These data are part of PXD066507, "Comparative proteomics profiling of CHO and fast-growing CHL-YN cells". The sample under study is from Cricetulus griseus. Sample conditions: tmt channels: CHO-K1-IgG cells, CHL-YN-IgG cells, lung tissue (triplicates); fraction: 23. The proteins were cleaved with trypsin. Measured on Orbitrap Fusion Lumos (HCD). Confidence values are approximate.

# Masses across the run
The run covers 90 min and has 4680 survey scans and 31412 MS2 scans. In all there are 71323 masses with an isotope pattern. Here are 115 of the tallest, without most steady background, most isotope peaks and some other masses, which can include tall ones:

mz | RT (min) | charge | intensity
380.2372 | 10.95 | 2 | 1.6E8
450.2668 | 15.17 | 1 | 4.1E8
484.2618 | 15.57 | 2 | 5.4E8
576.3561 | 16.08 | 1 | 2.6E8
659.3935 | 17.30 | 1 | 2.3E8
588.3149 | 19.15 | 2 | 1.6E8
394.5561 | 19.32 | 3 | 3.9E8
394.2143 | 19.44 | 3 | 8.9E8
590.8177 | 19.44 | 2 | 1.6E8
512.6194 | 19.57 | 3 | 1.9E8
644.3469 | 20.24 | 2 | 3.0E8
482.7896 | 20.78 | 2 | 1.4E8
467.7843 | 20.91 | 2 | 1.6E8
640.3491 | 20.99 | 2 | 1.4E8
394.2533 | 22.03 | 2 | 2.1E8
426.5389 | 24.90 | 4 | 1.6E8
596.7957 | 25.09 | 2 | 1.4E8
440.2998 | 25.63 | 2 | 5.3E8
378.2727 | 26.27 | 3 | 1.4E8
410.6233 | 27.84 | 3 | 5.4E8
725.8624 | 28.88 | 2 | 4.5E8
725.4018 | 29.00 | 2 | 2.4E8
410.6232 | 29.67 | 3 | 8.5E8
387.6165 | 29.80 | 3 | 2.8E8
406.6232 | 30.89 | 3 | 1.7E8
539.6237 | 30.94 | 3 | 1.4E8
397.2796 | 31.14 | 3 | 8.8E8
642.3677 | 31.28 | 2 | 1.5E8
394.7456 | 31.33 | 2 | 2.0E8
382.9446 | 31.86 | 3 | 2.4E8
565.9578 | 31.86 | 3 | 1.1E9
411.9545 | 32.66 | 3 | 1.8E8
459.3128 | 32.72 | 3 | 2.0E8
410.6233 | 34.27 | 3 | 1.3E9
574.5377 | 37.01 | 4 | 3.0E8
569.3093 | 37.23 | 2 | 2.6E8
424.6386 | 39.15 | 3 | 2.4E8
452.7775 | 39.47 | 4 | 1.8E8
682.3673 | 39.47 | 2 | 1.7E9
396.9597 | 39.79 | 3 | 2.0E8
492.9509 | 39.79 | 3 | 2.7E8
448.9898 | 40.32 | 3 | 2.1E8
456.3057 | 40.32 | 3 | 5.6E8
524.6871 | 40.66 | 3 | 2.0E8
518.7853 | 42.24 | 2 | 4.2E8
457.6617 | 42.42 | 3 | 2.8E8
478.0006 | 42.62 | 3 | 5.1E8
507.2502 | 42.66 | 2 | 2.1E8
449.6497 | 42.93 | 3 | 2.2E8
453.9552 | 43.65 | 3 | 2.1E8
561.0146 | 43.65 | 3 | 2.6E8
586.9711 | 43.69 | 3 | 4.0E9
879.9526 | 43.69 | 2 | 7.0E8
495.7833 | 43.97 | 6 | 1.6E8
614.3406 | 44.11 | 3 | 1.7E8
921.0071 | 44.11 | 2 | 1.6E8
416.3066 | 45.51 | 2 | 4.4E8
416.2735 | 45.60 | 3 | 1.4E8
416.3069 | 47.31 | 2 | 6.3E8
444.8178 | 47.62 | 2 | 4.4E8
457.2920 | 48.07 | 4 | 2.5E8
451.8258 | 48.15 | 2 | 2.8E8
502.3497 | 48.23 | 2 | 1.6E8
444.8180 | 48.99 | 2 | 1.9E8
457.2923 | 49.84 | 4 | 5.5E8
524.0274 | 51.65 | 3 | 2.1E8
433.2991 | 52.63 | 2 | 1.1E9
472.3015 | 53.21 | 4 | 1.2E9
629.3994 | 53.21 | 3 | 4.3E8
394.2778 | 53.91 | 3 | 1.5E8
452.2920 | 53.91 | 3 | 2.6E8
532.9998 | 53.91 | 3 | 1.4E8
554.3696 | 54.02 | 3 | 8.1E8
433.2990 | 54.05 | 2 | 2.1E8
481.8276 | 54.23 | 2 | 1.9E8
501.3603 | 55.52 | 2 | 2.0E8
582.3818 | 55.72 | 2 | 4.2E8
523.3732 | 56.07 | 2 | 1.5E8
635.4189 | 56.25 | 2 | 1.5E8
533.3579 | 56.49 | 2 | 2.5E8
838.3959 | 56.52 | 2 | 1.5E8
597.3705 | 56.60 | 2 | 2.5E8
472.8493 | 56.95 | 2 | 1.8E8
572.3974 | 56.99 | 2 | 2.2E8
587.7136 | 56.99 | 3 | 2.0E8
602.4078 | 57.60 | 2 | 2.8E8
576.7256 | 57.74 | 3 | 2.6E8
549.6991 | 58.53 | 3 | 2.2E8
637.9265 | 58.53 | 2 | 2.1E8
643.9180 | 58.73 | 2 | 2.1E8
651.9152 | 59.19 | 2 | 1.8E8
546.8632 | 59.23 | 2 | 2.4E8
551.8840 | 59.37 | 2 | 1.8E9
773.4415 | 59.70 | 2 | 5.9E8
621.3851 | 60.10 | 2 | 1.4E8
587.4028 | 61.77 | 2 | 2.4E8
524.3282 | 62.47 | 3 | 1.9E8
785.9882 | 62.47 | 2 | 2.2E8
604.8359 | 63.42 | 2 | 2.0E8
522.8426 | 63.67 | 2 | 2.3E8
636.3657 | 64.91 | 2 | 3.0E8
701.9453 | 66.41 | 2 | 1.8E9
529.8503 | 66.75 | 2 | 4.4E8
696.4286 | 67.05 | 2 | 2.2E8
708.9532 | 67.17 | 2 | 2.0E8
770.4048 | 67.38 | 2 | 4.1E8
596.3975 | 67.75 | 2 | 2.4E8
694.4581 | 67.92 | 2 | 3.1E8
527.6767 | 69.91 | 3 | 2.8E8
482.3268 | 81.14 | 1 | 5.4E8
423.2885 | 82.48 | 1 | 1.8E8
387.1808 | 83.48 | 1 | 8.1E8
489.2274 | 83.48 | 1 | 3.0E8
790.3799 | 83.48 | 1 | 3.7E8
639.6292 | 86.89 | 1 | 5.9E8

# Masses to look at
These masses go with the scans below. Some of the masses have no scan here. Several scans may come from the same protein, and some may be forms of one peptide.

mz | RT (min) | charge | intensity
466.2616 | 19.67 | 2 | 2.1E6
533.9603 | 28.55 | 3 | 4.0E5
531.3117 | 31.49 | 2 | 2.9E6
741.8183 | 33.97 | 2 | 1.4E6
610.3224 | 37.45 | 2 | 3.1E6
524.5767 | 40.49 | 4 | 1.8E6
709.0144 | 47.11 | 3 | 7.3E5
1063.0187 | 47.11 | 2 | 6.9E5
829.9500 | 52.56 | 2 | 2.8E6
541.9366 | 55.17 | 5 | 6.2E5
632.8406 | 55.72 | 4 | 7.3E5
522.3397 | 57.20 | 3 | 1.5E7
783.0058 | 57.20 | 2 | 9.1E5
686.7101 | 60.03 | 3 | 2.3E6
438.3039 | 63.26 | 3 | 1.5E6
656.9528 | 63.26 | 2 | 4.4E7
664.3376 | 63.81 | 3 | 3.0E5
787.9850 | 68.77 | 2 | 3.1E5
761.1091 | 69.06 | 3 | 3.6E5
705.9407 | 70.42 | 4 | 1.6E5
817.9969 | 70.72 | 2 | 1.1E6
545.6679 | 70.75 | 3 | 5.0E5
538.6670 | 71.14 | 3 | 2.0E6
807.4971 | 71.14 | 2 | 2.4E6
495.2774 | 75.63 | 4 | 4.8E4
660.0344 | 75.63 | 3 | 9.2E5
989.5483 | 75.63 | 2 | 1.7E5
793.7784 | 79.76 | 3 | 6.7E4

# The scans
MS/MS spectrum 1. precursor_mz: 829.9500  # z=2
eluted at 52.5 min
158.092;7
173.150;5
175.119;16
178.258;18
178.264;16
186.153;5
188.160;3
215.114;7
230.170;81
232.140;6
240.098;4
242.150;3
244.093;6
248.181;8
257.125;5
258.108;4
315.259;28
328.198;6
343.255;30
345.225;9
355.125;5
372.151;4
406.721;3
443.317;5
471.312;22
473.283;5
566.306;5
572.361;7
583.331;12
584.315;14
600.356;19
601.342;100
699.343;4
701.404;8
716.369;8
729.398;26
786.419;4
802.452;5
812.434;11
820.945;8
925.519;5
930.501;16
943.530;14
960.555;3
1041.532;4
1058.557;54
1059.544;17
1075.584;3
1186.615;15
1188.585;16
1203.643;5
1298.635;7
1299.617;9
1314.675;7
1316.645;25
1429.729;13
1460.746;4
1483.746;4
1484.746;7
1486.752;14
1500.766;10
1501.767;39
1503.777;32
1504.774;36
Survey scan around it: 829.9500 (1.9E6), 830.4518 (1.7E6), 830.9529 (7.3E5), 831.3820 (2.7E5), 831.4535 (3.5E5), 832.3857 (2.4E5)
Matched peaks: 175.119 -> y1; 232.140 -> y2; 345.225 -> y3; 473.283 -> y4; 601.342 -> y5; 716.369 -> y6; 930.501 -> y8; 1059.544 -> y9; 1188.585 -> y10; 1316.645 -> y11; 343.255 -> b1; 471.312 -> b2; 600.356 -> b3; 729.398 -> b4; 943.530 -> b6; 1058.557 -> b7; 1186.615 -> b8; 1314.675 -> b9; 158.092 -> y1-NH3; 215.114 -> y2-NH3; 328.198 -> y3-NH3; 584.315 -> y5-NH3; 699.343 -> y6-NH3; 406.721 -> y7-NH3^2+; 1298.635 -> y11-H2O; 1299.617 -> y11-NH3; 583.331 -> b3-NH3; 812.434 -> b5-H2O; 925.519 -> b6-H2O; 1041.532 -> b7-NH3; 315.259 -> a1; 443.317 -> a2; 572.361 -> a3; 701.404 -> a4; 820.945 -> prec-H2O^2+; 240.098 -> QE-H2O internal; 242.150 -> QL internal; 244.093 -> DQ internal; 257.125 -> QQ internal; 258.108 -> QE internal; 372.151 -> DQQ internal; 230.170 -> intact tag
Assignment: [TMT6plex]-LQEETLDQQLGR
Reliability: very high

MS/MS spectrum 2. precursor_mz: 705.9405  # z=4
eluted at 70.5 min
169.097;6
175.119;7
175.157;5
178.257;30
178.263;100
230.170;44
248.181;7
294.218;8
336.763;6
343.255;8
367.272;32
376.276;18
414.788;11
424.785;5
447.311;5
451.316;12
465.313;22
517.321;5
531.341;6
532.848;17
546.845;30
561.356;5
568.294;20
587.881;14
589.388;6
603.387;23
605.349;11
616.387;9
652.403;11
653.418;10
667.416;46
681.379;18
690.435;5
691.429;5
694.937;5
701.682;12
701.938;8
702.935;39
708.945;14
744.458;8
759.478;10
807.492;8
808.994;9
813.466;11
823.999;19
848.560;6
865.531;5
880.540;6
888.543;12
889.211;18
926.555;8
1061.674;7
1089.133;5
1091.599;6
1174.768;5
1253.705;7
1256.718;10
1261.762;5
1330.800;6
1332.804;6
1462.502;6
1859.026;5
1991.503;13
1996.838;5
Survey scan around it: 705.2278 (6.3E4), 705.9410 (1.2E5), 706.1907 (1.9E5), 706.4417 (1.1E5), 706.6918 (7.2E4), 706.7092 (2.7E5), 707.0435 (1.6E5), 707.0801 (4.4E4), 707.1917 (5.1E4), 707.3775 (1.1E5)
Matched peaks: 376.276 -> y1; 367.272 -> y2^2+; 848.560 -> y3; 424.785 -> y3^2+; 1061.674 -> y5; 531.341 -> y5^2+; 1174.768 -> y6; 587.881 -> y6^2+; 652.403 -> y7^2+; 708.945 -> y8^2+; 744.458 -> y9^2+; 294.218 -> b1^2+; 414.788 -> b3^2+; 465.313 -> b4^2+; 546.845 -> b5^2+; 603.387 -> b6^2+; 667.416 -> b7^2+; 702.935 -> b8^2+; 759.478 -> b9^2+; 823.999 -> b10^2+; 880.540 -> b11^2+; 701.682 -> prec-NH3^4+; 230.170 -> intact tag; 701.938 -> prec-NH3^4+ M+1
Assignment: [TMT6plex]-K[TMT6plex]LQTYLQALELNVDK[TMT6plex]K[TMT6plex]
Reliability: very high

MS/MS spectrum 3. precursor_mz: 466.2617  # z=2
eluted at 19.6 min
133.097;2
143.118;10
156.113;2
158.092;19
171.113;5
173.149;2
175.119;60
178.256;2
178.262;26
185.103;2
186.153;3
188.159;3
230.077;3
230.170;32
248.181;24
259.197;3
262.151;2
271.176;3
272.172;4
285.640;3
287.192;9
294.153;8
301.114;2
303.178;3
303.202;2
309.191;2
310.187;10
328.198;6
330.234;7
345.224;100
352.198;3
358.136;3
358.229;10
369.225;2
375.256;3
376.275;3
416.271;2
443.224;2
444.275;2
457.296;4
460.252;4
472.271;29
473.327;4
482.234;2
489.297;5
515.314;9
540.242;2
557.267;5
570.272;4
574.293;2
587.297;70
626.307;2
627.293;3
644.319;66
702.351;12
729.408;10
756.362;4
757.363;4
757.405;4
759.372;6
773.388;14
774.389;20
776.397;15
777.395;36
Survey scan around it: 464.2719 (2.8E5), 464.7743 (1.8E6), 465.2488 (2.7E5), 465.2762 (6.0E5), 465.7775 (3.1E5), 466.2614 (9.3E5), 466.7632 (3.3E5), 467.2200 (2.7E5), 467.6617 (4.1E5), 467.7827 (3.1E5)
Matched peaks: 175.119 -> y1; 345.224 -> y3; 460.252 -> y4; 574.293 -> y5; 287.192 -> b1; 358.229 -> b2; 472.271 -> b3; 587.297 -> b4; 644.319 -> b5; 757.405 -> b6; 158.092 -> y1-NH3; 271.176 -> y2-NH3; 328.198 -> y3-NH3; 443.224 -> y4-NH3; 557.267 -> y5-NH3; 570.272 -> b4-NH3; 626.307 -> b5-H2O; 627.293 -> b5-NH3; 259.197 -> a1; 330.234 -> a2; 444.275 -> a3; 729.408 -> a6; 143.118 -> GI-CO internal; 171.113 -> GI internal; 230.077 -> ND internal; 301.114 -> AND internal; 358.136 -> ANDG internal; 230.170 -> intact tag
Assignment: [TMT6plex]-GANDGIR
Reliability: very high

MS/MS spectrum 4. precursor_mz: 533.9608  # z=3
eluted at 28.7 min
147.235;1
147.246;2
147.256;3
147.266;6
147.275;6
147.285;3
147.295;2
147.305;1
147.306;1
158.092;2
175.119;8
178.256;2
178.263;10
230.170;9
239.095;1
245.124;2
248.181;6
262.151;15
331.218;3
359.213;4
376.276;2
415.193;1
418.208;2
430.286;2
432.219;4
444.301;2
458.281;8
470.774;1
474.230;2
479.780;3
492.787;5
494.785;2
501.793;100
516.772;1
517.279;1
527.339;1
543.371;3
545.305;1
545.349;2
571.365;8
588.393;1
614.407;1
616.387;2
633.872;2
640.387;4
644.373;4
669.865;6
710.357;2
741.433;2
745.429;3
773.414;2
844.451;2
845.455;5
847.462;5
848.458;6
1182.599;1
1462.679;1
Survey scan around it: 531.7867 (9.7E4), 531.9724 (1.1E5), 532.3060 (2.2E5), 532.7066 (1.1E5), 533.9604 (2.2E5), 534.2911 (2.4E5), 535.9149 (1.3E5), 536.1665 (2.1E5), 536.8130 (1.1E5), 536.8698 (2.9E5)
Matched peaks: 175.119 -> y1; 262.151 -> y2; 474.230 -> y4; 331.218 -> b1; 444.301 -> b2; 545.349 -> b3; 616.387 -> b4; 745.429 -> b5; 669.865 -> b10^2+; 158.092 -> y1-NH3; 245.124 -> y2-NH3; 710.357 -> y6-NH3; 527.339 -> b3-H2O; 588.393 -> a4; 230.170 -> intact tag
Assignment: [TMT6plex]-TLTAEQPRPDSR
Reliability: very high

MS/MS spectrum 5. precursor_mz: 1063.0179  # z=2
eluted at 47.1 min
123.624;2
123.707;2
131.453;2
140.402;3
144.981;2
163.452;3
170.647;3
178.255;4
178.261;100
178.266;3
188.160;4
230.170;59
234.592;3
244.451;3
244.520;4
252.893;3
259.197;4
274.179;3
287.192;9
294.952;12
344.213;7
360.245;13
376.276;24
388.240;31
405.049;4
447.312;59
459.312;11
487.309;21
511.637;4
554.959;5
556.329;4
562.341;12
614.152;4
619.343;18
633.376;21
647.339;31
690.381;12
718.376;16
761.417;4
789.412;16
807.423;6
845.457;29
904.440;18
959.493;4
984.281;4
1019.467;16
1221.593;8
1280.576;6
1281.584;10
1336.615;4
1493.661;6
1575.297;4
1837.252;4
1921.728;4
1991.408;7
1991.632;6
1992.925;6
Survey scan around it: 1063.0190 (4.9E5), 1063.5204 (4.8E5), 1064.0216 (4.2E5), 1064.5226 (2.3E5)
Matched peaks: 376.276 -> y1; 447.312 -> y2; 562.341 -> y3; 633.376 -> y4; 845.457 -> y6; 959.493 -> y7; 1221.593 -> y9; 1336.615 -> y10; 287.192 -> b1; 388.240 -> b2; 487.309 -> b3; 647.339 -> b4; 718.376 -> b5; 789.412 -> b6; 904.440 -> b7; 1019.467 -> b8; 1280.576 -> b10; 259.197 -> a1; 360.245 -> a2; 459.312 -> a3; 619.343 -> a4; 690.381 -> a5; 761.417 -> a6; 230.170 -> intact tag
Assignment: [TMT6plex]-GTVC[Carbamidomethyl]AAN[Deamidated]DFNPDADAK[TMT6plex]
Reliability: very high

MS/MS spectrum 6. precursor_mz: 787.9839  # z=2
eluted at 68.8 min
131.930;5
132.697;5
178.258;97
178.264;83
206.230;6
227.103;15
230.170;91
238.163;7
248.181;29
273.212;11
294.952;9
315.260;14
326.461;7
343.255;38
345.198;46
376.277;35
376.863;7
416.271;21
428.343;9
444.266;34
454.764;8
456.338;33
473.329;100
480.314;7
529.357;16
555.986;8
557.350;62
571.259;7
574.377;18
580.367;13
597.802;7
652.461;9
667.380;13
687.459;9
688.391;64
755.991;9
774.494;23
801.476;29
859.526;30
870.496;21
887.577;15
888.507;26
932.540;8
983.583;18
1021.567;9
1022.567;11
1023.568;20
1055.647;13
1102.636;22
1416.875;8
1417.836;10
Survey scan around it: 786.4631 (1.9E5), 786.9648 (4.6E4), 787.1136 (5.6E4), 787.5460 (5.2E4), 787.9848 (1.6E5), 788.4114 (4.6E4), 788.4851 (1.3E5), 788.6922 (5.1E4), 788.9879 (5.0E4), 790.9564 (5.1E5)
Matched peaks: 376.277 -> y1; 473.329 -> y2; 574.377 -> y3; 687.459 -> y4; 774.494 -> y5; 887.577 -> y6; 345.198 -> b1; 444.266 -> b2; 557.350 -> b3; 688.391 -> b4; 801.476 -> b5; 888.507 -> b6; 1102.636 -> b8; 870.496 -> b6-H2O; 983.583 -> b7-H2O; 416.271 -> a2; 529.357 -> a3; 230.170 -> intact tag
Assignment: [TMT6plex]-DVLMISLTPK[TMT6plex]
Reliability: very high

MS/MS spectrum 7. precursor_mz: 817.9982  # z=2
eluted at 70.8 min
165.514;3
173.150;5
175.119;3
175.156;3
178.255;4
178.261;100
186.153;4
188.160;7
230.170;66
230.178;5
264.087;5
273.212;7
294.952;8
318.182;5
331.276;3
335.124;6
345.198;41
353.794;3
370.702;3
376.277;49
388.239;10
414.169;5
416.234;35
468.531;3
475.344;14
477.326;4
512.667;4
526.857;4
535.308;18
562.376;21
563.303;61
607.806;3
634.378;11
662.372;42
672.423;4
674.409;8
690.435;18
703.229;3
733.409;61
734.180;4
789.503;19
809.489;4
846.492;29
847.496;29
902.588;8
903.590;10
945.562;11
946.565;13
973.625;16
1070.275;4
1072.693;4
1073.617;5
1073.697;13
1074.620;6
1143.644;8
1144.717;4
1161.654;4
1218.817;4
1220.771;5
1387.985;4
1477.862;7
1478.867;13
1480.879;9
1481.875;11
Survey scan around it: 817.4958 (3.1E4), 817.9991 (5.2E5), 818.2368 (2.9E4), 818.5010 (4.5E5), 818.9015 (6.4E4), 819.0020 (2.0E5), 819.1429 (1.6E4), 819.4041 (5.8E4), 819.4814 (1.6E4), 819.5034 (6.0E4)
Matched peaks: 376.277 -> y1; 475.344 -> y2; 562.376 -> y3; 690.435 -> y4; 789.503 -> y5; 902.588 -> y6; 973.625 -> y7; 1072.693 -> y8; 345.198 -> b1; 416.234 -> b2; 563.303 -> b3; 662.372 -> b4; 733.409 -> b5; 846.492 -> b6; 945.562 -> b7; 1073.617 -> b8; 672.423 -> y4-H2O; 388.239 -> a2; 535.308 -> a3; 634.378 -> a4; 809.489 -> prec-NH3^2+; 318.182 -> AFV internal; 230.170 -> intact tag; 847.496 -> b6 M+1; 946.565 -> b7 M+1; 1074.620 -> b8 M+1
Assignment: [TMT6plex]-DAFVAIVQSVK[TMT6plex]
Reliability: very high

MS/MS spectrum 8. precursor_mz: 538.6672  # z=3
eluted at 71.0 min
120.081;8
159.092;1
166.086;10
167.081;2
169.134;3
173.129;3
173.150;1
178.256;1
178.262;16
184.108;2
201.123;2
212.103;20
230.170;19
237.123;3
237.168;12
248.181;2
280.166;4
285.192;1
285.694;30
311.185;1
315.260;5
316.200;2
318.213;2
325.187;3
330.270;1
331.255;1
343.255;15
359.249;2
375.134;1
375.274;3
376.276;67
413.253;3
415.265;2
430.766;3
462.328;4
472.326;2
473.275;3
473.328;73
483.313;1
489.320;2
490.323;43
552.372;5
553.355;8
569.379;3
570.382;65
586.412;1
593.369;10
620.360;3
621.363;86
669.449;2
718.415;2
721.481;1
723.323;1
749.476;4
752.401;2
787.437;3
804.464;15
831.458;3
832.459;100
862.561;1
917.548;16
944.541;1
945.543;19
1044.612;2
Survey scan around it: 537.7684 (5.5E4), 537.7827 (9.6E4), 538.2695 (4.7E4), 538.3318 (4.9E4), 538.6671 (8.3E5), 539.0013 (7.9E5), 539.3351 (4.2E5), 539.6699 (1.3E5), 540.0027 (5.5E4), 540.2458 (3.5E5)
Matched peaks: 376.276 -> y1; 473.328 -> y2; 237.168 -> y2^2+; 570.382 -> y3; 285.694 -> y3^2+; 669.449 -> y4; 343.255 -> b1; 490.323 -> b2; 621.363 -> b3; 718.415 -> b4; 832.459 -> b5; 945.543 -> b6; 1044.612 -> b7; 359.249 -> y1-NH3; 552.372 -> y3-H2O; 553.355 -> y3-NH3; 315.260 -> a1; 462.328 -> a2; 593.369 -> a3; 804.464 -> a5; 917.548 -> a6; 184.108 -> PN-CO internal; 212.103 -> PN internal; 325.187 -> PNL internal; 120.081 -> immonium F; 230.170 -> intact tag
Assignment: [TMT6plex]-LFMPNLVPPK[TMT6plex]
Reliability: very high

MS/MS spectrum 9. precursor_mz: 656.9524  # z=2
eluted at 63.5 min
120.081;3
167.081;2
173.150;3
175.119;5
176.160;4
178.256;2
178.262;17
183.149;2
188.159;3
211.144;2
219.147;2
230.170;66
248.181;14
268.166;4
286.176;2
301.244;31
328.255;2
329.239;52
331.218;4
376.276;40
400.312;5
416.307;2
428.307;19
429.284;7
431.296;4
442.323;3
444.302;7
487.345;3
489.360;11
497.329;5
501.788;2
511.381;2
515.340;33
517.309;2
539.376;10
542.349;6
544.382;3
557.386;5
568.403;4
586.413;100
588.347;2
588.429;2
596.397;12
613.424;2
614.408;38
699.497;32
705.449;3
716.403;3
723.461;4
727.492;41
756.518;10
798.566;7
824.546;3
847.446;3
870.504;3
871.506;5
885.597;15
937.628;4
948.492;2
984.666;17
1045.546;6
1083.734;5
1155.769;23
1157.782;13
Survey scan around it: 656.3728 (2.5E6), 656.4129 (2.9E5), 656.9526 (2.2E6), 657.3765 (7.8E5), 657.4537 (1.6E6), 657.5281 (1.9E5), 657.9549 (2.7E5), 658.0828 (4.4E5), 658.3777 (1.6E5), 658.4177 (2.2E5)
Matched peaks: 376.276 -> y1; 489.360 -> y2; 586.413 -> y3; 699.497 -> y4; 798.566 -> y5; 885.597 -> y6; 984.666 -> y7; 329.239 -> b1; 428.307 -> b2; 515.340 -> b3; 614.408 -> b4; 727.492 -> b5; 824.546 -> b6; 937.628 -> b7; 568.403 -> y3-H2O; 497.329 -> b3-H2O; 596.397 -> b4-H2O; 301.244 -> a1; 400.312 -> a2; 487.345 -> a3; 183.149 -> LP-CO internal; 211.144 -> LP internal; 268.166 -> VSV-H2O internal; 286.176 -> VSV internal; 230.170 -> intact tag
Assignment: [TMT6plex]-VVSVLPIK[TMT6plex]
Reliability: very high
Likely interfering peptide: [TMT6plex]-VPLPSLSPTMQAGTIAR [z=3] - 175.119 -> y1; 517.309 -> y5; 539.376 -> b3; 588.347 -> y6; 716.403 -> y7; 723.461 -> b5; 847.446 -> y8; 948.492 -> y9; 1045.546 -> y10

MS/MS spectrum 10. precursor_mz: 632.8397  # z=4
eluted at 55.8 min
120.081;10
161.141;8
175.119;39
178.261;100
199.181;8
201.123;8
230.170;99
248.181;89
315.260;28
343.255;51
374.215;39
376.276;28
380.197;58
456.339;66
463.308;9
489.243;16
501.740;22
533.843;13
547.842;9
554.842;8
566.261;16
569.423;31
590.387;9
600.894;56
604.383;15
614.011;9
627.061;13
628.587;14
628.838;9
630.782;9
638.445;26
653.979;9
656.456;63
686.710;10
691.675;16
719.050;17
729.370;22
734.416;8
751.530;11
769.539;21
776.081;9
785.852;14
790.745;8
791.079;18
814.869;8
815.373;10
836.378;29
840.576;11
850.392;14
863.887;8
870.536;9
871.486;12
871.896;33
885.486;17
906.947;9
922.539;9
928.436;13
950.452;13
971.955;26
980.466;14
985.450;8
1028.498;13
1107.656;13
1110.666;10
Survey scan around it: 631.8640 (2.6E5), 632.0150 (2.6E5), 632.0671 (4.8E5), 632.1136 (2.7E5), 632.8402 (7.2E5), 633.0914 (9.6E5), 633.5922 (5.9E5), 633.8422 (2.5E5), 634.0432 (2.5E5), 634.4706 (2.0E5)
Matched peaks: 175.119 -> y1; 374.215 -> y3; 489.243 -> y4; 380.197 -> y6^2+; 501.740 -> y9^2+; 566.261 -> y10^2+; 630.782 -> y11^2+; 980.466 -> y18^2+; 653.979 -> y18^3+; 691.675 -> y19^3+; 729.370 -> y20^3+; 343.255 -> b1; 456.339 -> b2; 569.423 -> b3; 656.456 -> b4; 769.539 -> b5; 840.576 -> b6; 885.486 -> b15^2+; 719.050 -> b18^3+; 985.450 -> y9-NH3; 785.852 -> y14-NH3^2+; 836.378 -> y15-NH3^2+; 871.896 -> y16-NH3^2+; 971.955 -> y18-NH3^2+; 1028.498 -> y19-NH3^2+; 638.445 -> b4-H2O; 751.530 -> b5-H2O; 315.260 -> a1; 628.587 -> prec-NH3^4+; 201.123 -> IS internal; 230.170 -> intact tag; 628.838 -> prec-NH3^4+ M+1
Assignment: [TMT6plex]-ILISLATGNREEGGENRDQAR
Reliability: very high

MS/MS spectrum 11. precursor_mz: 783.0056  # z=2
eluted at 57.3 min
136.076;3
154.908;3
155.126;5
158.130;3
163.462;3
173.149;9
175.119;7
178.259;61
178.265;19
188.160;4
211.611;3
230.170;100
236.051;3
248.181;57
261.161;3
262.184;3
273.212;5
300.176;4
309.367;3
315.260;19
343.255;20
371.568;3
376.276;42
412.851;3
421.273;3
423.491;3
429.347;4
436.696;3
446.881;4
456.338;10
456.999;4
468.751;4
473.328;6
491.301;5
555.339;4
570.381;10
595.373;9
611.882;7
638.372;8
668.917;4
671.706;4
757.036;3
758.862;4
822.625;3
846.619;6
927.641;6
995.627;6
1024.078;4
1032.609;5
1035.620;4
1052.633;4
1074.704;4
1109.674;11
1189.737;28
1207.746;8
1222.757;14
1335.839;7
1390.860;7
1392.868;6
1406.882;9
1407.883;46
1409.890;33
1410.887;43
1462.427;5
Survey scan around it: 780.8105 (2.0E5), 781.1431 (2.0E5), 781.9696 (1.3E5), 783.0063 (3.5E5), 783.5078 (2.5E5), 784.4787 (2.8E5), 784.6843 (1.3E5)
Matched peaks: 376.276 -> y1; 491.301 -> y2; 638.372 -> y3; 995.627 -> y4; 1109.674 -> y5; 555.339 -> y5^2+; 1222.757 -> y6; 611.882 -> y6^2+; 343.255 -> b1; 456.338 -> b2; 570.381 -> b3; 927.641 -> b4; 1074.704 -> b5; 1189.737 -> b6; 595.373 -> b6^2+; 315.260 -> a1; 230.170 -> intact tag
Assignment: [TMT6plex]-LLNK[TMT6plex]FDK[TMT6plex]
Reliability: very high

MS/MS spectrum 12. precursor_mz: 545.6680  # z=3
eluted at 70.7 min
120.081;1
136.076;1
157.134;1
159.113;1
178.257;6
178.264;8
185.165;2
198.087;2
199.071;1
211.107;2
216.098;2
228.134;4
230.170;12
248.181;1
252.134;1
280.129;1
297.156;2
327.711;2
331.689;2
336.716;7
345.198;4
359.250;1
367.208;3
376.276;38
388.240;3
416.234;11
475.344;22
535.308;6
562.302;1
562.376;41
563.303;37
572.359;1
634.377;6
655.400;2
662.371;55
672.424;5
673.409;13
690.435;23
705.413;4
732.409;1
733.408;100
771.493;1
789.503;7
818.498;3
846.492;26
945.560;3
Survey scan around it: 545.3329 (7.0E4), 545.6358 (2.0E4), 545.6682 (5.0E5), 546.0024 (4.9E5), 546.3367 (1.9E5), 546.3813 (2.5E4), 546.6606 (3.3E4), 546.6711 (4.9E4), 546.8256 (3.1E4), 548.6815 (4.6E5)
The same neutral mass as scan 7, at another charge and at about the same time. The peaks in common include scan 7's b5, b6, b7, y1, y2, y3, y4 and y5.
Matched peaks: 376.276 -> y1; 475.344 -> y2; 562.376 -> y3; 690.435 -> y4; 789.503 -> y5; 345.198 -> b1; 416.234 -> b2; 563.303 -> b3; 662.371 -> b4; 733.408 -> b5; 846.492 -> b6; 945.560 -> b7; 359.250 -> y1-NH3; 672.424 -> y4-H2O; 673.409 -> y4-NH3; 336.716 -> y4-H2O^2+; 771.493 -> y5-H2O; 388.240 -> a2; 535.308 -> a3; 634.377 -> a4; 705.413 -> a5; 818.498 -> a6; 198.087 -> QS-H2O internal; 216.098 -> QS internal; 228.134 -> VQ internal; 120.081 -> immonium F; 230.170 -> intact tag
Assignment: [TMT6plex]-DAFVAIVQSVK[TMT6plex]
Reliability: very high

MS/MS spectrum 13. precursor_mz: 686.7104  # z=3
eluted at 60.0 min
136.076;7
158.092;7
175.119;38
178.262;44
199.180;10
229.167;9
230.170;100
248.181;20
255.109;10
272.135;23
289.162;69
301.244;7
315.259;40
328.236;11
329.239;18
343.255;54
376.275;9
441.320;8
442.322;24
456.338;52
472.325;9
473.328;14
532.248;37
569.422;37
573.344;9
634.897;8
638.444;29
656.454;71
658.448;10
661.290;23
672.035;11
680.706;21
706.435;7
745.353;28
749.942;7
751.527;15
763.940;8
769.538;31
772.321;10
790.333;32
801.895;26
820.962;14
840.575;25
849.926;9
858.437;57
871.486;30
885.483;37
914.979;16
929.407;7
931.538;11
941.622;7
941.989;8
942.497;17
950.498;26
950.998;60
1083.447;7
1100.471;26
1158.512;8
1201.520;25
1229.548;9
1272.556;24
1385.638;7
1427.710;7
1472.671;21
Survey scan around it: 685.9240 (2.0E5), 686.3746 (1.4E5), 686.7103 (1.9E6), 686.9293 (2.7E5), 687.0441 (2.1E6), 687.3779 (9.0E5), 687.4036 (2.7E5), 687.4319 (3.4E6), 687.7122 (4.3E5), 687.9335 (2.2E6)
Relative to scan 10, the neutral mass is about 470.22 Da lighter. The peaks in common include scan 10's b1, b2, b3, b4, b5, b6, b15^2+ and y1. Moved by the same mass, divided by the ion's charge: that scan's y18^2+ to 745.353 (y14^2+ here).
Matched peaks: 175.119 -> y1; 289.162 -> y2; 532.248 -> y5; 661.290 -> y6; 790.333 -> y7; 745.353 -> y14^2+; 801.895 -> y15^2+; 858.437 -> y16^2+; 343.255 -> b1; 456.338 -> b2; 569.422 -> b3; 656.454 -> b4; 769.538 -> b5; 840.575 -> b6; 941.622 -> b7; 634.897 -> b10^2+; 763.940 -> b12^2+; 820.962 -> b14^2+; 885.483 -> b15^2+; 942.497 -> b16^2+; 158.092 -> y1-NH3; 272.135 -> y2-NH3; 772.321 -> y7-H2O; 929.407 -> y8-NH3; 1100.471 -> y10-NH3; 1201.520 -> y11-NH3; 1272.556 -> y12-NH3; 1385.638 -> y13-NH3; 1472.671 -> y14-NH3; 849.926 -> y16-NH3^2+; 638.444 -> b4-H2O; 751.527 -> b5-H2O; 315.259 -> a1; 680.706 -> prec-H2O^3+; 230.170 -> intact tag
Assignment: [TMT6plex]-ILISLATGNREEGGENR
Reliability: very high

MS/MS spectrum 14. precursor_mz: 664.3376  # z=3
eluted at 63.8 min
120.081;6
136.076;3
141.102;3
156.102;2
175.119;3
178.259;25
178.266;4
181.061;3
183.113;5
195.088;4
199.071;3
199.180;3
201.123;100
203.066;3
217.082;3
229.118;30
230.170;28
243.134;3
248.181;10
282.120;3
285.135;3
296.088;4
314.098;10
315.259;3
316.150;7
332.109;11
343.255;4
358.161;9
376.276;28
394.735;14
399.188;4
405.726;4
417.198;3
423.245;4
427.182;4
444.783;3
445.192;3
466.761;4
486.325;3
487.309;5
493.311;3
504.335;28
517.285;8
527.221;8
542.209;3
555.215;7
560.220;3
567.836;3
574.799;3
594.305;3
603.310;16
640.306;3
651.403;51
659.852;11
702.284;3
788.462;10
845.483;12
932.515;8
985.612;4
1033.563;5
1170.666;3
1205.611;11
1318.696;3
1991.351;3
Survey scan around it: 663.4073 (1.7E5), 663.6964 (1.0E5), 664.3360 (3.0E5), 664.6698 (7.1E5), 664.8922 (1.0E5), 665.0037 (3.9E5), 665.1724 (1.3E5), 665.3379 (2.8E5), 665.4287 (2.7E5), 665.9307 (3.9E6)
Matched peaks: 376.276 -> y1; 504.335 -> y2; 651.403 -> y3; 788.462 -> y4; 394.735 -> y4^2+; 845.483 -> y5; 423.245 -> y5^2+; 932.515 -> y6; 466.761 -> y6^2+; 1033.563 -> y7; 517.285 -> y7^2+; 574.799 -> y8^2+; 1205.611 -> y9; 603.310 -> y9^2+; 1318.696 -> y10; 659.852 -> y10^2+; 229.118 -> b2; 358.161 -> b3; 445.192 -> b4; 560.220 -> b5; 486.325 -> y2-H2O; 487.309 -> y2-NH3; 594.305 -> y9-H2O^2+; 427.182 -> b4-H2O; 542.209 -> b5-H2O; 201.123 -> a2; 417.198 -> a4; 195.088 -> GH internal; 199.071 -> ES-H2O internal; 203.066 -> SD internal; 217.082 -> ES internal; 243.134 -> LE internal; 282.120 -> SGH internal; 285.135 -> HF internal; 314.098 -> ESD-H2O internal; 316.150 -> SDI internal; 332.109 -> ESD internal; 120.081 -> immonium F; 230.170 -> intact tag
Assignment: DLESDIIGDTSGHFQK[TMT6plex]
Reliability: very high

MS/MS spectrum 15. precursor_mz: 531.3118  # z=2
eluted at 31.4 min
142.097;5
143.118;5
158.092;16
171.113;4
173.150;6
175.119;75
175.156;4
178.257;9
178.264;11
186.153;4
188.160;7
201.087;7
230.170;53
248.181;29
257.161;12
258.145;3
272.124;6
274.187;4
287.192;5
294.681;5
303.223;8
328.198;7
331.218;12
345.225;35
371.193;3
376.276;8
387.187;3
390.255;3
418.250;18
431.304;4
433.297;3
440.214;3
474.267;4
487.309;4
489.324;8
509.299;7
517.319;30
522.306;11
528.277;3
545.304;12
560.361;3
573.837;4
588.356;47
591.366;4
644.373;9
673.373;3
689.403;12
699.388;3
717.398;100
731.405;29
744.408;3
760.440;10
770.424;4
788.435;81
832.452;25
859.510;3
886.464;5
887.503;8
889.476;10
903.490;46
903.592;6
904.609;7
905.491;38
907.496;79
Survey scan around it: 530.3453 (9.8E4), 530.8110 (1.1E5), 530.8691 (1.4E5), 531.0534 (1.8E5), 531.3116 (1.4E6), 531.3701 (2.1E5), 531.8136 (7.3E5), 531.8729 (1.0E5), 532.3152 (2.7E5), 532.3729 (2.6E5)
Matched peaks: 175.119 -> y1; 274.187 -> y2; 345.225 -> y3; 474.267 -> y4; 545.304 -> y5; 644.373 -> y6; 731.405 -> y7; 331.218 -> b1; 418.250 -> b2; 517.319 -> b3; 588.356 -> b4; 717.398 -> b5; 788.435 -> b6; 887.503 -> b7; 158.092 -> y1-NH3; 257.161 -> y2-NH3; 328.198 -> y3-NH3; 528.277 -> y5-NH3; 699.388 -> b5-H2O; 770.424 -> b6-H2O; 303.223 -> a1; 390.255 -> a2; 489.324 -> a3; 560.361 -> a4; 689.403 -> a5; 760.440 -> a6; 859.510 -> a7; 522.306 -> prec-H2O^2+; 143.118 -> VA-CO internal; 171.113 -> VA internal; 201.087 -> AE internal; 258.145 -> SVA internal; 272.124 -> AEA internal; 371.193 -> VAEA internal; 387.187 -> SVAE internal; 230.170 -> intact tag
Assignment: [TMT6plex]-TSVAEAVR
Reliability: very high

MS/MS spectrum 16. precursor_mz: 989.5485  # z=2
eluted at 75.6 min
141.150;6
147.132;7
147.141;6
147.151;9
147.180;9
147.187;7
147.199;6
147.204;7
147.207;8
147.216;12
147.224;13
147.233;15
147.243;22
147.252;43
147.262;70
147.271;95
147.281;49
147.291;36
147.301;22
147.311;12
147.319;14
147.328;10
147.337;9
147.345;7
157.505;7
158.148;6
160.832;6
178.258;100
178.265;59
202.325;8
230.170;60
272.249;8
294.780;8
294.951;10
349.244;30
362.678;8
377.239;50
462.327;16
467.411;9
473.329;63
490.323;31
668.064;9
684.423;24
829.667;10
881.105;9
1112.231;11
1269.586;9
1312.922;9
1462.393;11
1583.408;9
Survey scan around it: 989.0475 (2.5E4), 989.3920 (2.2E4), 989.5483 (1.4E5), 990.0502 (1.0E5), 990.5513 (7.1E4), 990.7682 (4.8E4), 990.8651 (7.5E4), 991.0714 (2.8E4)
Matched peaks: 473.329 -> y2; 684.423 -> y4; 377.239 -> b1; 490.323 -> b2; 349.244 -> a1; 462.327 -> a2; 230.170 -> intact tag
Assignment: [TMT6plex]-FLPMFLSDNPNPK[TMT6plex]
Reliability: high

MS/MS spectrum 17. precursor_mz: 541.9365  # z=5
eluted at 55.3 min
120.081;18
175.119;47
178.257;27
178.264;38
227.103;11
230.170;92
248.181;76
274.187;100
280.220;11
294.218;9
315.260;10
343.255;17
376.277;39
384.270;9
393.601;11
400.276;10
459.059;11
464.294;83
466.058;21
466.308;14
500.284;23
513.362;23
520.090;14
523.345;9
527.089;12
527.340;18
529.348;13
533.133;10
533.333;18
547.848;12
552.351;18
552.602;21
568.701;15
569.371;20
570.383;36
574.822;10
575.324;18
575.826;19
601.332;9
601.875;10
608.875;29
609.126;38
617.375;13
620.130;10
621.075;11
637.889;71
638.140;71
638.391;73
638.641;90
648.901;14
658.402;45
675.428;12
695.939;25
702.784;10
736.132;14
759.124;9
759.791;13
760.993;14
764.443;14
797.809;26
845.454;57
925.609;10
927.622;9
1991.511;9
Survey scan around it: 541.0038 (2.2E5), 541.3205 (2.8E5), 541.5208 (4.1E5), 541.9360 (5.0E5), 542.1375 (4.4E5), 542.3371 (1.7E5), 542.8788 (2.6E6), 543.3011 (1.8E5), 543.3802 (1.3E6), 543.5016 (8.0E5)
Matched peaks: 175.119 -> y1; 274.187 -> y2; 500.284 -> y4; 601.332 -> y5; 845.454 -> y7; 658.402 -> y9^2+; 764.443 -> y11^2+; 294.218 -> b1^2+; 393.601 -> b4^3+; 695.939 -> b6^2+; 464.294 -> b6^3+; 621.075 -> b8^3+; 736.132 -> b11^3+; 120.081 -> immonium F; 230.170 -> intact tag
Assignment: [TMT6plex]-K[TMT6plex]FSK[TMT6plex]PDLK[TMT6plex]PFTPEVR
Reliability: very high

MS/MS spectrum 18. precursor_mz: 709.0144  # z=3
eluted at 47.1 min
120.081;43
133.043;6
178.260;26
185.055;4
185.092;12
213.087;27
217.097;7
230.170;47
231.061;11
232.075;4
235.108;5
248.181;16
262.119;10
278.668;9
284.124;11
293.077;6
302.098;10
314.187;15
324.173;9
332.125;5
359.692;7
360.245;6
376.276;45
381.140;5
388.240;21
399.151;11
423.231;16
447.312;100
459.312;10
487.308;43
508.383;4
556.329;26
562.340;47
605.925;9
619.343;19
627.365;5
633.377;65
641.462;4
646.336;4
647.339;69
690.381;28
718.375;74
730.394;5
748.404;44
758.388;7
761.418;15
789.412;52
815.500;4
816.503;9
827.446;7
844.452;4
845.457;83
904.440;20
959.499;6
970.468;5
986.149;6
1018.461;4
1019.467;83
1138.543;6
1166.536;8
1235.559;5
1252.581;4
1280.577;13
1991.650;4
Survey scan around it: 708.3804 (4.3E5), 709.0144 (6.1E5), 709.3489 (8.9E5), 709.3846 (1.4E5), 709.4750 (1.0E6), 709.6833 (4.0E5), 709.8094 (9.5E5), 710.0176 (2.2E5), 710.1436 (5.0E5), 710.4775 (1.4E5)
The same neutral mass as scan 5, in a different charge state and at about the same time. The peaks in common include scan 5's b8, b10, y1, y2, y3, y4, y6 and y7.
Matched peaks: 376.276 -> y1; 447.312 -> y2; 562.340 -> y3; 633.377 -> y4; 748.404 -> y5; 845.457 -> y6; 423.231 -> y6^2+; 959.499 -> y7; 388.240 -> b2; 487.308 -> b3; 647.339 -> b4; 718.375 -> b5; 789.412 -> b6; 904.440 -> b7; 1019.467 -> b8; 1166.536 -> b9; 1280.577 -> b10; 730.394 -> y5-H2O; 827.446 -> y6-H2O; 360.245 -> a2; 459.312 -> a3; 619.343 -> a4; 690.381 -> a5; 761.418 -> a6; 1138.543 -> a9; 1252.581 -> a10; 185.092 -> PD-CO internal; 213.087 -> PD internal; 231.061 -> N[Deamidated]D internal; 232.075 -> C[Carbamidomethyl]A internal; 262.119 -> FN internal; 284.124 -> PDA internal; 302.098 -> AN[Deamidated]D internal; 399.151 -> PDAD internal; 120.081 -> immonium F; 133.043 -> immonium C(cam); 230.170 -> intact tag
Assignment: [TMT6plex]-GTVC[Carbamidomethyl]AAN[Deamidated]DFNPDADAK[TMT6plex]
Reliability: very high

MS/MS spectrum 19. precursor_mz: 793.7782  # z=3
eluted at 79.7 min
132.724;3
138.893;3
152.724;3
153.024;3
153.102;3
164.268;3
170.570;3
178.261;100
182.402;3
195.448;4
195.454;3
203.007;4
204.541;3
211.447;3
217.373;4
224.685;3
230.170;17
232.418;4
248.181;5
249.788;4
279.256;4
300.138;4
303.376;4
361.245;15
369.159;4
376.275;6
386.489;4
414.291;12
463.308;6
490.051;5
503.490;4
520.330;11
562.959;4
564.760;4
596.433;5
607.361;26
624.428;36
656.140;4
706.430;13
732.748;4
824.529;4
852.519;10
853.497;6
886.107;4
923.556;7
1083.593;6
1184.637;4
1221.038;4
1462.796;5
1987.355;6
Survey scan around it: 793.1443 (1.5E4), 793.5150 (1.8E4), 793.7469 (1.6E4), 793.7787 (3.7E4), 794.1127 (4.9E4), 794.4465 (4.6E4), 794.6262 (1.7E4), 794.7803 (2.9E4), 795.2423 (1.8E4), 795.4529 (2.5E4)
Matched peaks: 376.275 -> y1; 463.308 -> y2; 520.330 -> y3; 607.361 -> y4; 706.430 -> y5; 853.497 -> y6; 414.291 -> b2; 624.428 -> b4; 852.519 -> b6; 923.556 -> b7; 1083.593 -> b8; 1184.637 -> b9; 596.433 -> a4; 824.529 -> a6; 300.138 -> PMA internal; 230.170 -> intact tag
Assignment: [TMT6plex]-ALPLPMAC[Carbamidomethyl]TLTQFVSGSK[TMT6plex]
Reliability: very high

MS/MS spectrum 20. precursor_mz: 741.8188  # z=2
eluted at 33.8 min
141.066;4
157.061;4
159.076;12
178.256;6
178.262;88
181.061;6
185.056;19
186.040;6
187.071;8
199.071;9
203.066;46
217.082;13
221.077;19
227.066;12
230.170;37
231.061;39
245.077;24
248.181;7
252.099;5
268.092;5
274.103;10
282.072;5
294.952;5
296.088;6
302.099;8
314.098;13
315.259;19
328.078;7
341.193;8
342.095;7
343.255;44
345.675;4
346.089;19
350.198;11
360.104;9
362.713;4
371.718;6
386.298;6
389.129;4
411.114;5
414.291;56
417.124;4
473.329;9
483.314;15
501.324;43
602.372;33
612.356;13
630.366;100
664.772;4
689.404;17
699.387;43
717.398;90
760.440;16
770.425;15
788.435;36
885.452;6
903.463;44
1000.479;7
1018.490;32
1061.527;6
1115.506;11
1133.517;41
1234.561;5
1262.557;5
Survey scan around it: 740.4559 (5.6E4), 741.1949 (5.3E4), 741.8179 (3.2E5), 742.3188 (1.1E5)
Matched peaks: 221.077 -> y2; 343.255 -> b1; 414.291 -> b2; 501.324 -> b3; 630.366 -> b4; 717.398 -> b5; 788.435 -> b6; 903.463 -> b7; 1018.490 -> b8; 1133.517 -> b9; 1262.557 -> b10; 203.066 -> y2-H2O; 483.314 -> b3-H2O; 612.356 -> b4-H2O; 699.387 -> b5-H2O; 770.425 -> b6-H2O; 885.452 -> b7-H2O; 1000.479 -> b8-H2O; 1115.506 -> b9-H2O; 315.259 -> a1; 386.298 -> a2; 473.329 -> a3; 602.372 -> a4; 689.404 -> a5; 760.440 -> a6; 1234.561 -> a10; 141.066 -> AS-H2O internal; 159.076 -> AS internal; 187.071 -> AD internal; 199.071 -> SE-H2O internal; 217.082 -> SE internal; 227.066 -> DE-H2O internal; 231.061 -> DD internal; 245.077 -> DE internal; 274.103 -> SAD internal; 302.099 -> ADD internal; 342.095 -> DDE-H2O internal; 346.089 -> DDD internal; 360.104 -> DDE internal; 389.129 -> SADD internal; 417.124 -> ADDD internal; 230.170 -> intact tag
Assignment: [TMT6plex]-LASESADDDEDS
Reliability: very high

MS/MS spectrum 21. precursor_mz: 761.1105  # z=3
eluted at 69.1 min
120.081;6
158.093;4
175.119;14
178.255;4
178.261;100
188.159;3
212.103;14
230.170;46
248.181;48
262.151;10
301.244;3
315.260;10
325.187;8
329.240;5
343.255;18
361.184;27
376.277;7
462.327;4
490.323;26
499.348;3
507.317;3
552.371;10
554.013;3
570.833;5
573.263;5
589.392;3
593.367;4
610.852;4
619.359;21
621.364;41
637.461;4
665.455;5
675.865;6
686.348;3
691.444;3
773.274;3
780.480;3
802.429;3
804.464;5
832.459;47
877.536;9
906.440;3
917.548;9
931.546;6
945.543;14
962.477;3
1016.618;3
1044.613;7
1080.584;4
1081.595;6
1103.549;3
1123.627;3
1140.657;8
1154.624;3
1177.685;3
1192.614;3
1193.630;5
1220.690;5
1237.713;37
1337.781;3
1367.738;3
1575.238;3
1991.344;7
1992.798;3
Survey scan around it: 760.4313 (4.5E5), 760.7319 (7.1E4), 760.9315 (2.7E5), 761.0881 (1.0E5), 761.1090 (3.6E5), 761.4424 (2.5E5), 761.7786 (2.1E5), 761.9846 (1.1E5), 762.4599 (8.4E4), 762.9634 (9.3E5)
Against scan 8, the neutral mass is about 667.33 Da heavier. Recurring here: scan 8's b1, b2, b3, b5, b6 and b7. Shifted by that mass, divided by the ion's charge: that scan's y2 to 1140.657 (y8 here), y2^2+ to 570.833 (y8^2+ here), y3 to 1237.713 (y9 here), y3^2+ to 619.359 (y9^2+ here).
Matched peaks: 175.119 -> y1; 361.184 -> y3; 573.263 -> y5; 686.348 -> y6; 1140.657 -> y8; 570.833 -> y8^2+; 1237.713 -> y9; 619.359 -> y9^2+; 343.255 -> b1; 490.323 -> b2; 621.364 -> b3; 832.459 -> b5; 945.543 -> b6; 1044.613 -> b7; 158.093 -> y1-NH3; 1123.627 -> y8-NH3; 610.852 -> y9-NH3^2+; 315.260 -> a1; 462.327 -> a2; 593.367 -> a3; 804.464 -> a5; 917.548 -> a6; 1016.618 -> a7; 212.103 -> PN internal; 325.187 -> PNL internal; 552.371 -> PPK[TMT6plex] internal; 665.455 -> PPK[TMT6plex]I internal; 780.480 -> PK[TMT6plex]IPD internal; 877.536 -> PPK[TMT6plex]IPD internal; 120.081 -> immonium F; 230.170 -> intact tag
Assignment: [TMT6plex]-LFMPNLVPPK[TMT6plex]IPDGER
Reliability: very high

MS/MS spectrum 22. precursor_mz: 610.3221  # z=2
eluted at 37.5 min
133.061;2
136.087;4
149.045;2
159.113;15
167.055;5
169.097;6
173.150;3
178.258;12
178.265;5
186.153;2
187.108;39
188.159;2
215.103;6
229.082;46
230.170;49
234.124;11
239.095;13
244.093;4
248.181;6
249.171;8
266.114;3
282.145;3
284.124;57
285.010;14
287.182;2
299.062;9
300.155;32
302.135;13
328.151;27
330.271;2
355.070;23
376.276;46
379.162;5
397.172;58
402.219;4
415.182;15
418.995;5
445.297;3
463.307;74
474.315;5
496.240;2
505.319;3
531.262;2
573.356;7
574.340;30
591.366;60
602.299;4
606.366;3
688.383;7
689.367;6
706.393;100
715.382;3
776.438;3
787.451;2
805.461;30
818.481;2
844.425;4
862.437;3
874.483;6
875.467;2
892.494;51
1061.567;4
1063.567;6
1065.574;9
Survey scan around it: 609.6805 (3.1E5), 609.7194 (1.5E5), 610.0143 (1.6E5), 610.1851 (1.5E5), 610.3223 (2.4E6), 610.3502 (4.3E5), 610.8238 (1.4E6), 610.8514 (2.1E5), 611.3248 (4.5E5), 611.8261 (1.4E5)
Matched peaks: 376.276 -> y1; 463.307 -> y2; 591.366 -> y3; 706.393 -> y4; 805.461 -> y5; 892.494 -> y6; 229.082 -> b2; 328.151 -> b3; 415.182 -> b4; 445.297 -> y2-H2O; 573.356 -> y3-H2O; 574.340 -> y3-NH3; 688.383 -> y4-H2O; 689.367 -> y4-NH3; 787.451 -> y5-H2O; 874.483 -> y6-H2O; 875.467 -> y6-NH3; 397.172 -> b4-H2O; 496.240 -> b5-H2O; 300.155 -> a3; 159.113 -> VS-CO internal; 169.097 -> VS-H2O internal; 187.108 -> VS internal; 215.103 -> DV internal; 244.093 -> DQ internal; 284.124 -> DVS-H2O internal; 302.135 -> DVS internal; 230.170 -> intact tag
Assignment: [Acetyl]-ADVSVDQSK[TMT6plex]
Reliability: very high
Likely interfering peptide: [TMT6plex]-GDEALEK[TMT6plex] [z=2] - 402.219 -> b2; 505.319 -> y2; 531.262 -> b3; 602.299 -> b4; 715.382 -> b5; 818.481 -> y5; 844.425 -> b6

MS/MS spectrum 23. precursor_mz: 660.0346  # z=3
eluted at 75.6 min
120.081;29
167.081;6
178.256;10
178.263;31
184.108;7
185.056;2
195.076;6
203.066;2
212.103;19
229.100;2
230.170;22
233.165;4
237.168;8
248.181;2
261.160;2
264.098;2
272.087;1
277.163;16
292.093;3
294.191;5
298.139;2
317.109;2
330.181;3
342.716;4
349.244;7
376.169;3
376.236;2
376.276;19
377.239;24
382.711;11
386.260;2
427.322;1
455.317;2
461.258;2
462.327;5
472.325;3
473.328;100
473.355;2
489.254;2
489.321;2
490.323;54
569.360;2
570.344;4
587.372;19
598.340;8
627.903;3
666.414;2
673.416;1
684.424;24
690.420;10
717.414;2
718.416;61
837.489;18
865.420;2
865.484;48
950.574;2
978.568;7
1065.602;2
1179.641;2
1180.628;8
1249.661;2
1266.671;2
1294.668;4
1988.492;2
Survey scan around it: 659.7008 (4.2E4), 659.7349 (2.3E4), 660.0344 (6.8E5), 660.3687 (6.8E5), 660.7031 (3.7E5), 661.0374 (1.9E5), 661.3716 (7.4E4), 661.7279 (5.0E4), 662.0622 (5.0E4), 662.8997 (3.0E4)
The same neutral mass as scan 16, in a different charge state and at about the same time. Recurring here: scan 16's b1, b2, y2 and y4.
Matched peaks: 376.276 -> y1; 473.328 -> y2; 237.168 -> y2^2+; 294.191 -> y3^2+; 684.424 -> y4; 342.716 -> y4^2+; 377.239 -> b1; 490.323 -> b2; 587.372 -> b3; 718.416 -> b4; 865.484 -> b5; 978.568 -> b6; 1065.602 -> b7; 1180.628 -> b8; 1294.668 -> b9; 455.317 -> y2-H2O; 570.344 -> y3-NH3; 666.414 -> y4-H2O; 569.360 -> b3-H2O; 349.244 -> a1; 462.327 -> a2; 690.420 -> a4; 837.489 -> a5; 950.574 -> a6; 1266.671 -> a9; 184.108 -> NP-CO internal; 185.056 -> SD-H2O internal; 203.066 -> SD internal; 212.103 -> NP internal; 229.100 -> PM internal; 233.165 -> FL-CO internal; 261.160 -> FL internal; 317.109 -> SDN internal; 376.169 -> PMF internal; 489.254 -> LPMF internal; 120.081 -> immonium F; 230.170 -> intact tag
Assignment: [TMT6plex]-FLPMFLSDNPNPK[TMT6plex]
Reliability: very high

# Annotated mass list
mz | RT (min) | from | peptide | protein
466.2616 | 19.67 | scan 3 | [TMT6plex]-GANDGIR | FYVE and coiled-coil domain-containing protein 1 (G3HWT7)
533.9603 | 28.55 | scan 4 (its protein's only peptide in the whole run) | [TMT6plex]-TLTAEQPRPDSR | Alms1 (rests on one peptide)
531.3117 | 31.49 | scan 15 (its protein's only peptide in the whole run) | [TMT6plex]-TSVAEAVR | Sirt1 (rests on one peptide)
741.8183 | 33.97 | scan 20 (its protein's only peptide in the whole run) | [TMT6plex]-LASESADDDEDS | Hdgfl2 (rests on one peptide)
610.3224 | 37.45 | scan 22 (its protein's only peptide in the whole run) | [Acetyl]-ADVSVDQSK[TMT6plex] | Ccdc50 (rests on one peptide)
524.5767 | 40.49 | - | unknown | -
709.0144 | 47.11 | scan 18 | [TMT6plex]-GTVC[Carbamidomethyl]AAN[Deamidated]DFNPDADAK[TMT6plex] | Anxa6
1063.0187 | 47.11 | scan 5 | [TMT6plex]-GTVC[Carbamidomethyl]AAN[Deamidated]DFNPDADAK[TMT6plex] | Anxa6
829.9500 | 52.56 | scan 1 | [TMT6plex]-LQEETLDQQLGR | NPC1
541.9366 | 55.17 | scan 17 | [TMT6plex]-K[TMT6plex]FSK[TMT6plex]PDLK[TMT6plex]PFTPEVR | Map1a
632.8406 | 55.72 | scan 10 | [TMT6plex]-ILISLATGNREEGGENRDQAR | Anxa6
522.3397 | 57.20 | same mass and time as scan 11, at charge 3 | [TMT6plex]-LLNK[TMT6plex]FDK[TMT6plex] | Asph
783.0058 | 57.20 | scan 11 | [TMT6plex]-LLNK[TMT6plex]FDK[TMT6plex] | Asph
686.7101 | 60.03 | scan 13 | [TMT6plex]-ILISLATGNREEGGENR | Anxa6
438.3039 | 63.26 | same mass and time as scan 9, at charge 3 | [TMT6plex]-VVSVLPIK[TMT6plex] | Ig-like domain-containing protein (A0A8C2MFY8)
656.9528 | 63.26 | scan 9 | [TMT6plex]-VVSVLPIK[TMT6plex] | Ig-like domain-containing protein (A0A8C2MFY8)
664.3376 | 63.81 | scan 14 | DLESDIIGDTSGHFQK[TMT6plex] | Anxa6
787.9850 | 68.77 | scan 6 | [TMT6plex]-DVLMISLTPK[TMT6plex] | Ig-like domain-containing protein (A0A8C2MFY8)
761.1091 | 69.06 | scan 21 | [TMT6plex]-LFMPNLVPPK[TMT6plex]IPDGER | Troponin T, cardiac muscle (A0A8C2MJK6)
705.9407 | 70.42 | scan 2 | [TMT6plex]-K[TMT6plex]LQTYLQALELNVDK[TMT6plex]K[TMT6plex] | FYVE and coiled-coil domain-containing protein 1 (G3HWT7)
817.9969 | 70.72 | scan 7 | [TMT6plex]-DAFVAIVQSVK[TMT6plex] | Anxa6
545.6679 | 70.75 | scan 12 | [TMT6plex]-DAFVAIVQSVK[TMT6plex] | Anxa6
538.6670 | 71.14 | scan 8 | [TMT6plex]-LFMPNLVPPK[TMT6plex] | Troponin T, cardiac muscle (A0A8C2MJK6)
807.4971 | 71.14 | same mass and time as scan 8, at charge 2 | [TMT6plex]-LFMPNLVPPK[TMT6plex] | Troponin T, cardiac muscle (A0A8C2MJK6)
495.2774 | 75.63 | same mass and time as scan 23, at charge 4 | [TMT6plex]-FLPMFLSDNPNPK[TMT6plex] | NPC1
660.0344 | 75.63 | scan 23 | [TMT6plex]-FLPMFLSDNPNPK[TMT6plex] | NPC1
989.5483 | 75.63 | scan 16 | [TMT6plex]-FLPMFLSDNPNPK[TMT6plex] | NPC1
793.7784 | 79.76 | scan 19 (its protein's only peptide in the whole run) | [TMT6plex]-ALPLPMAC[Carbamidomethyl]TLTQFVSGSK[TMT6plex] | Atf7ip (rests on one peptide)

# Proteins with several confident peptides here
- Scans 1, 16 and 23: 2 peptides of NPC intracellular cholesterol transporter 1 precursor (NPC1, Q9JLG3). These scans cover residues 715-726 and 998-1010 of its 1277 residues.
- Scans 2 and 3: 2 peptides of FYVE and coiled-coil domain-containing protein 1 (I79_015451, G3HWT7). These scans cover residues 121-127 and 348-363 of its 1488 residues.
- Scans 5, 7, 10, 12, 13, 14 and 18: 5 peptides of Annexin (Anxa6, A0A8C2LS71). These scans cover residues 141-156, 355-370, 500-520 and 588-598 of its 673 residues.
- Scans 6 and 9: 2 peptides of Ig-like domain-containing protein (A0A8C2MFY8). These scans cover residues 132-141 and 185-192 of its 401 residues.
- Scans 8 and 21: 2 peptides of Troponin T, cardiac muscle (A0A8C2MJK6). These scans cover residues 87-102 of its 303 residues.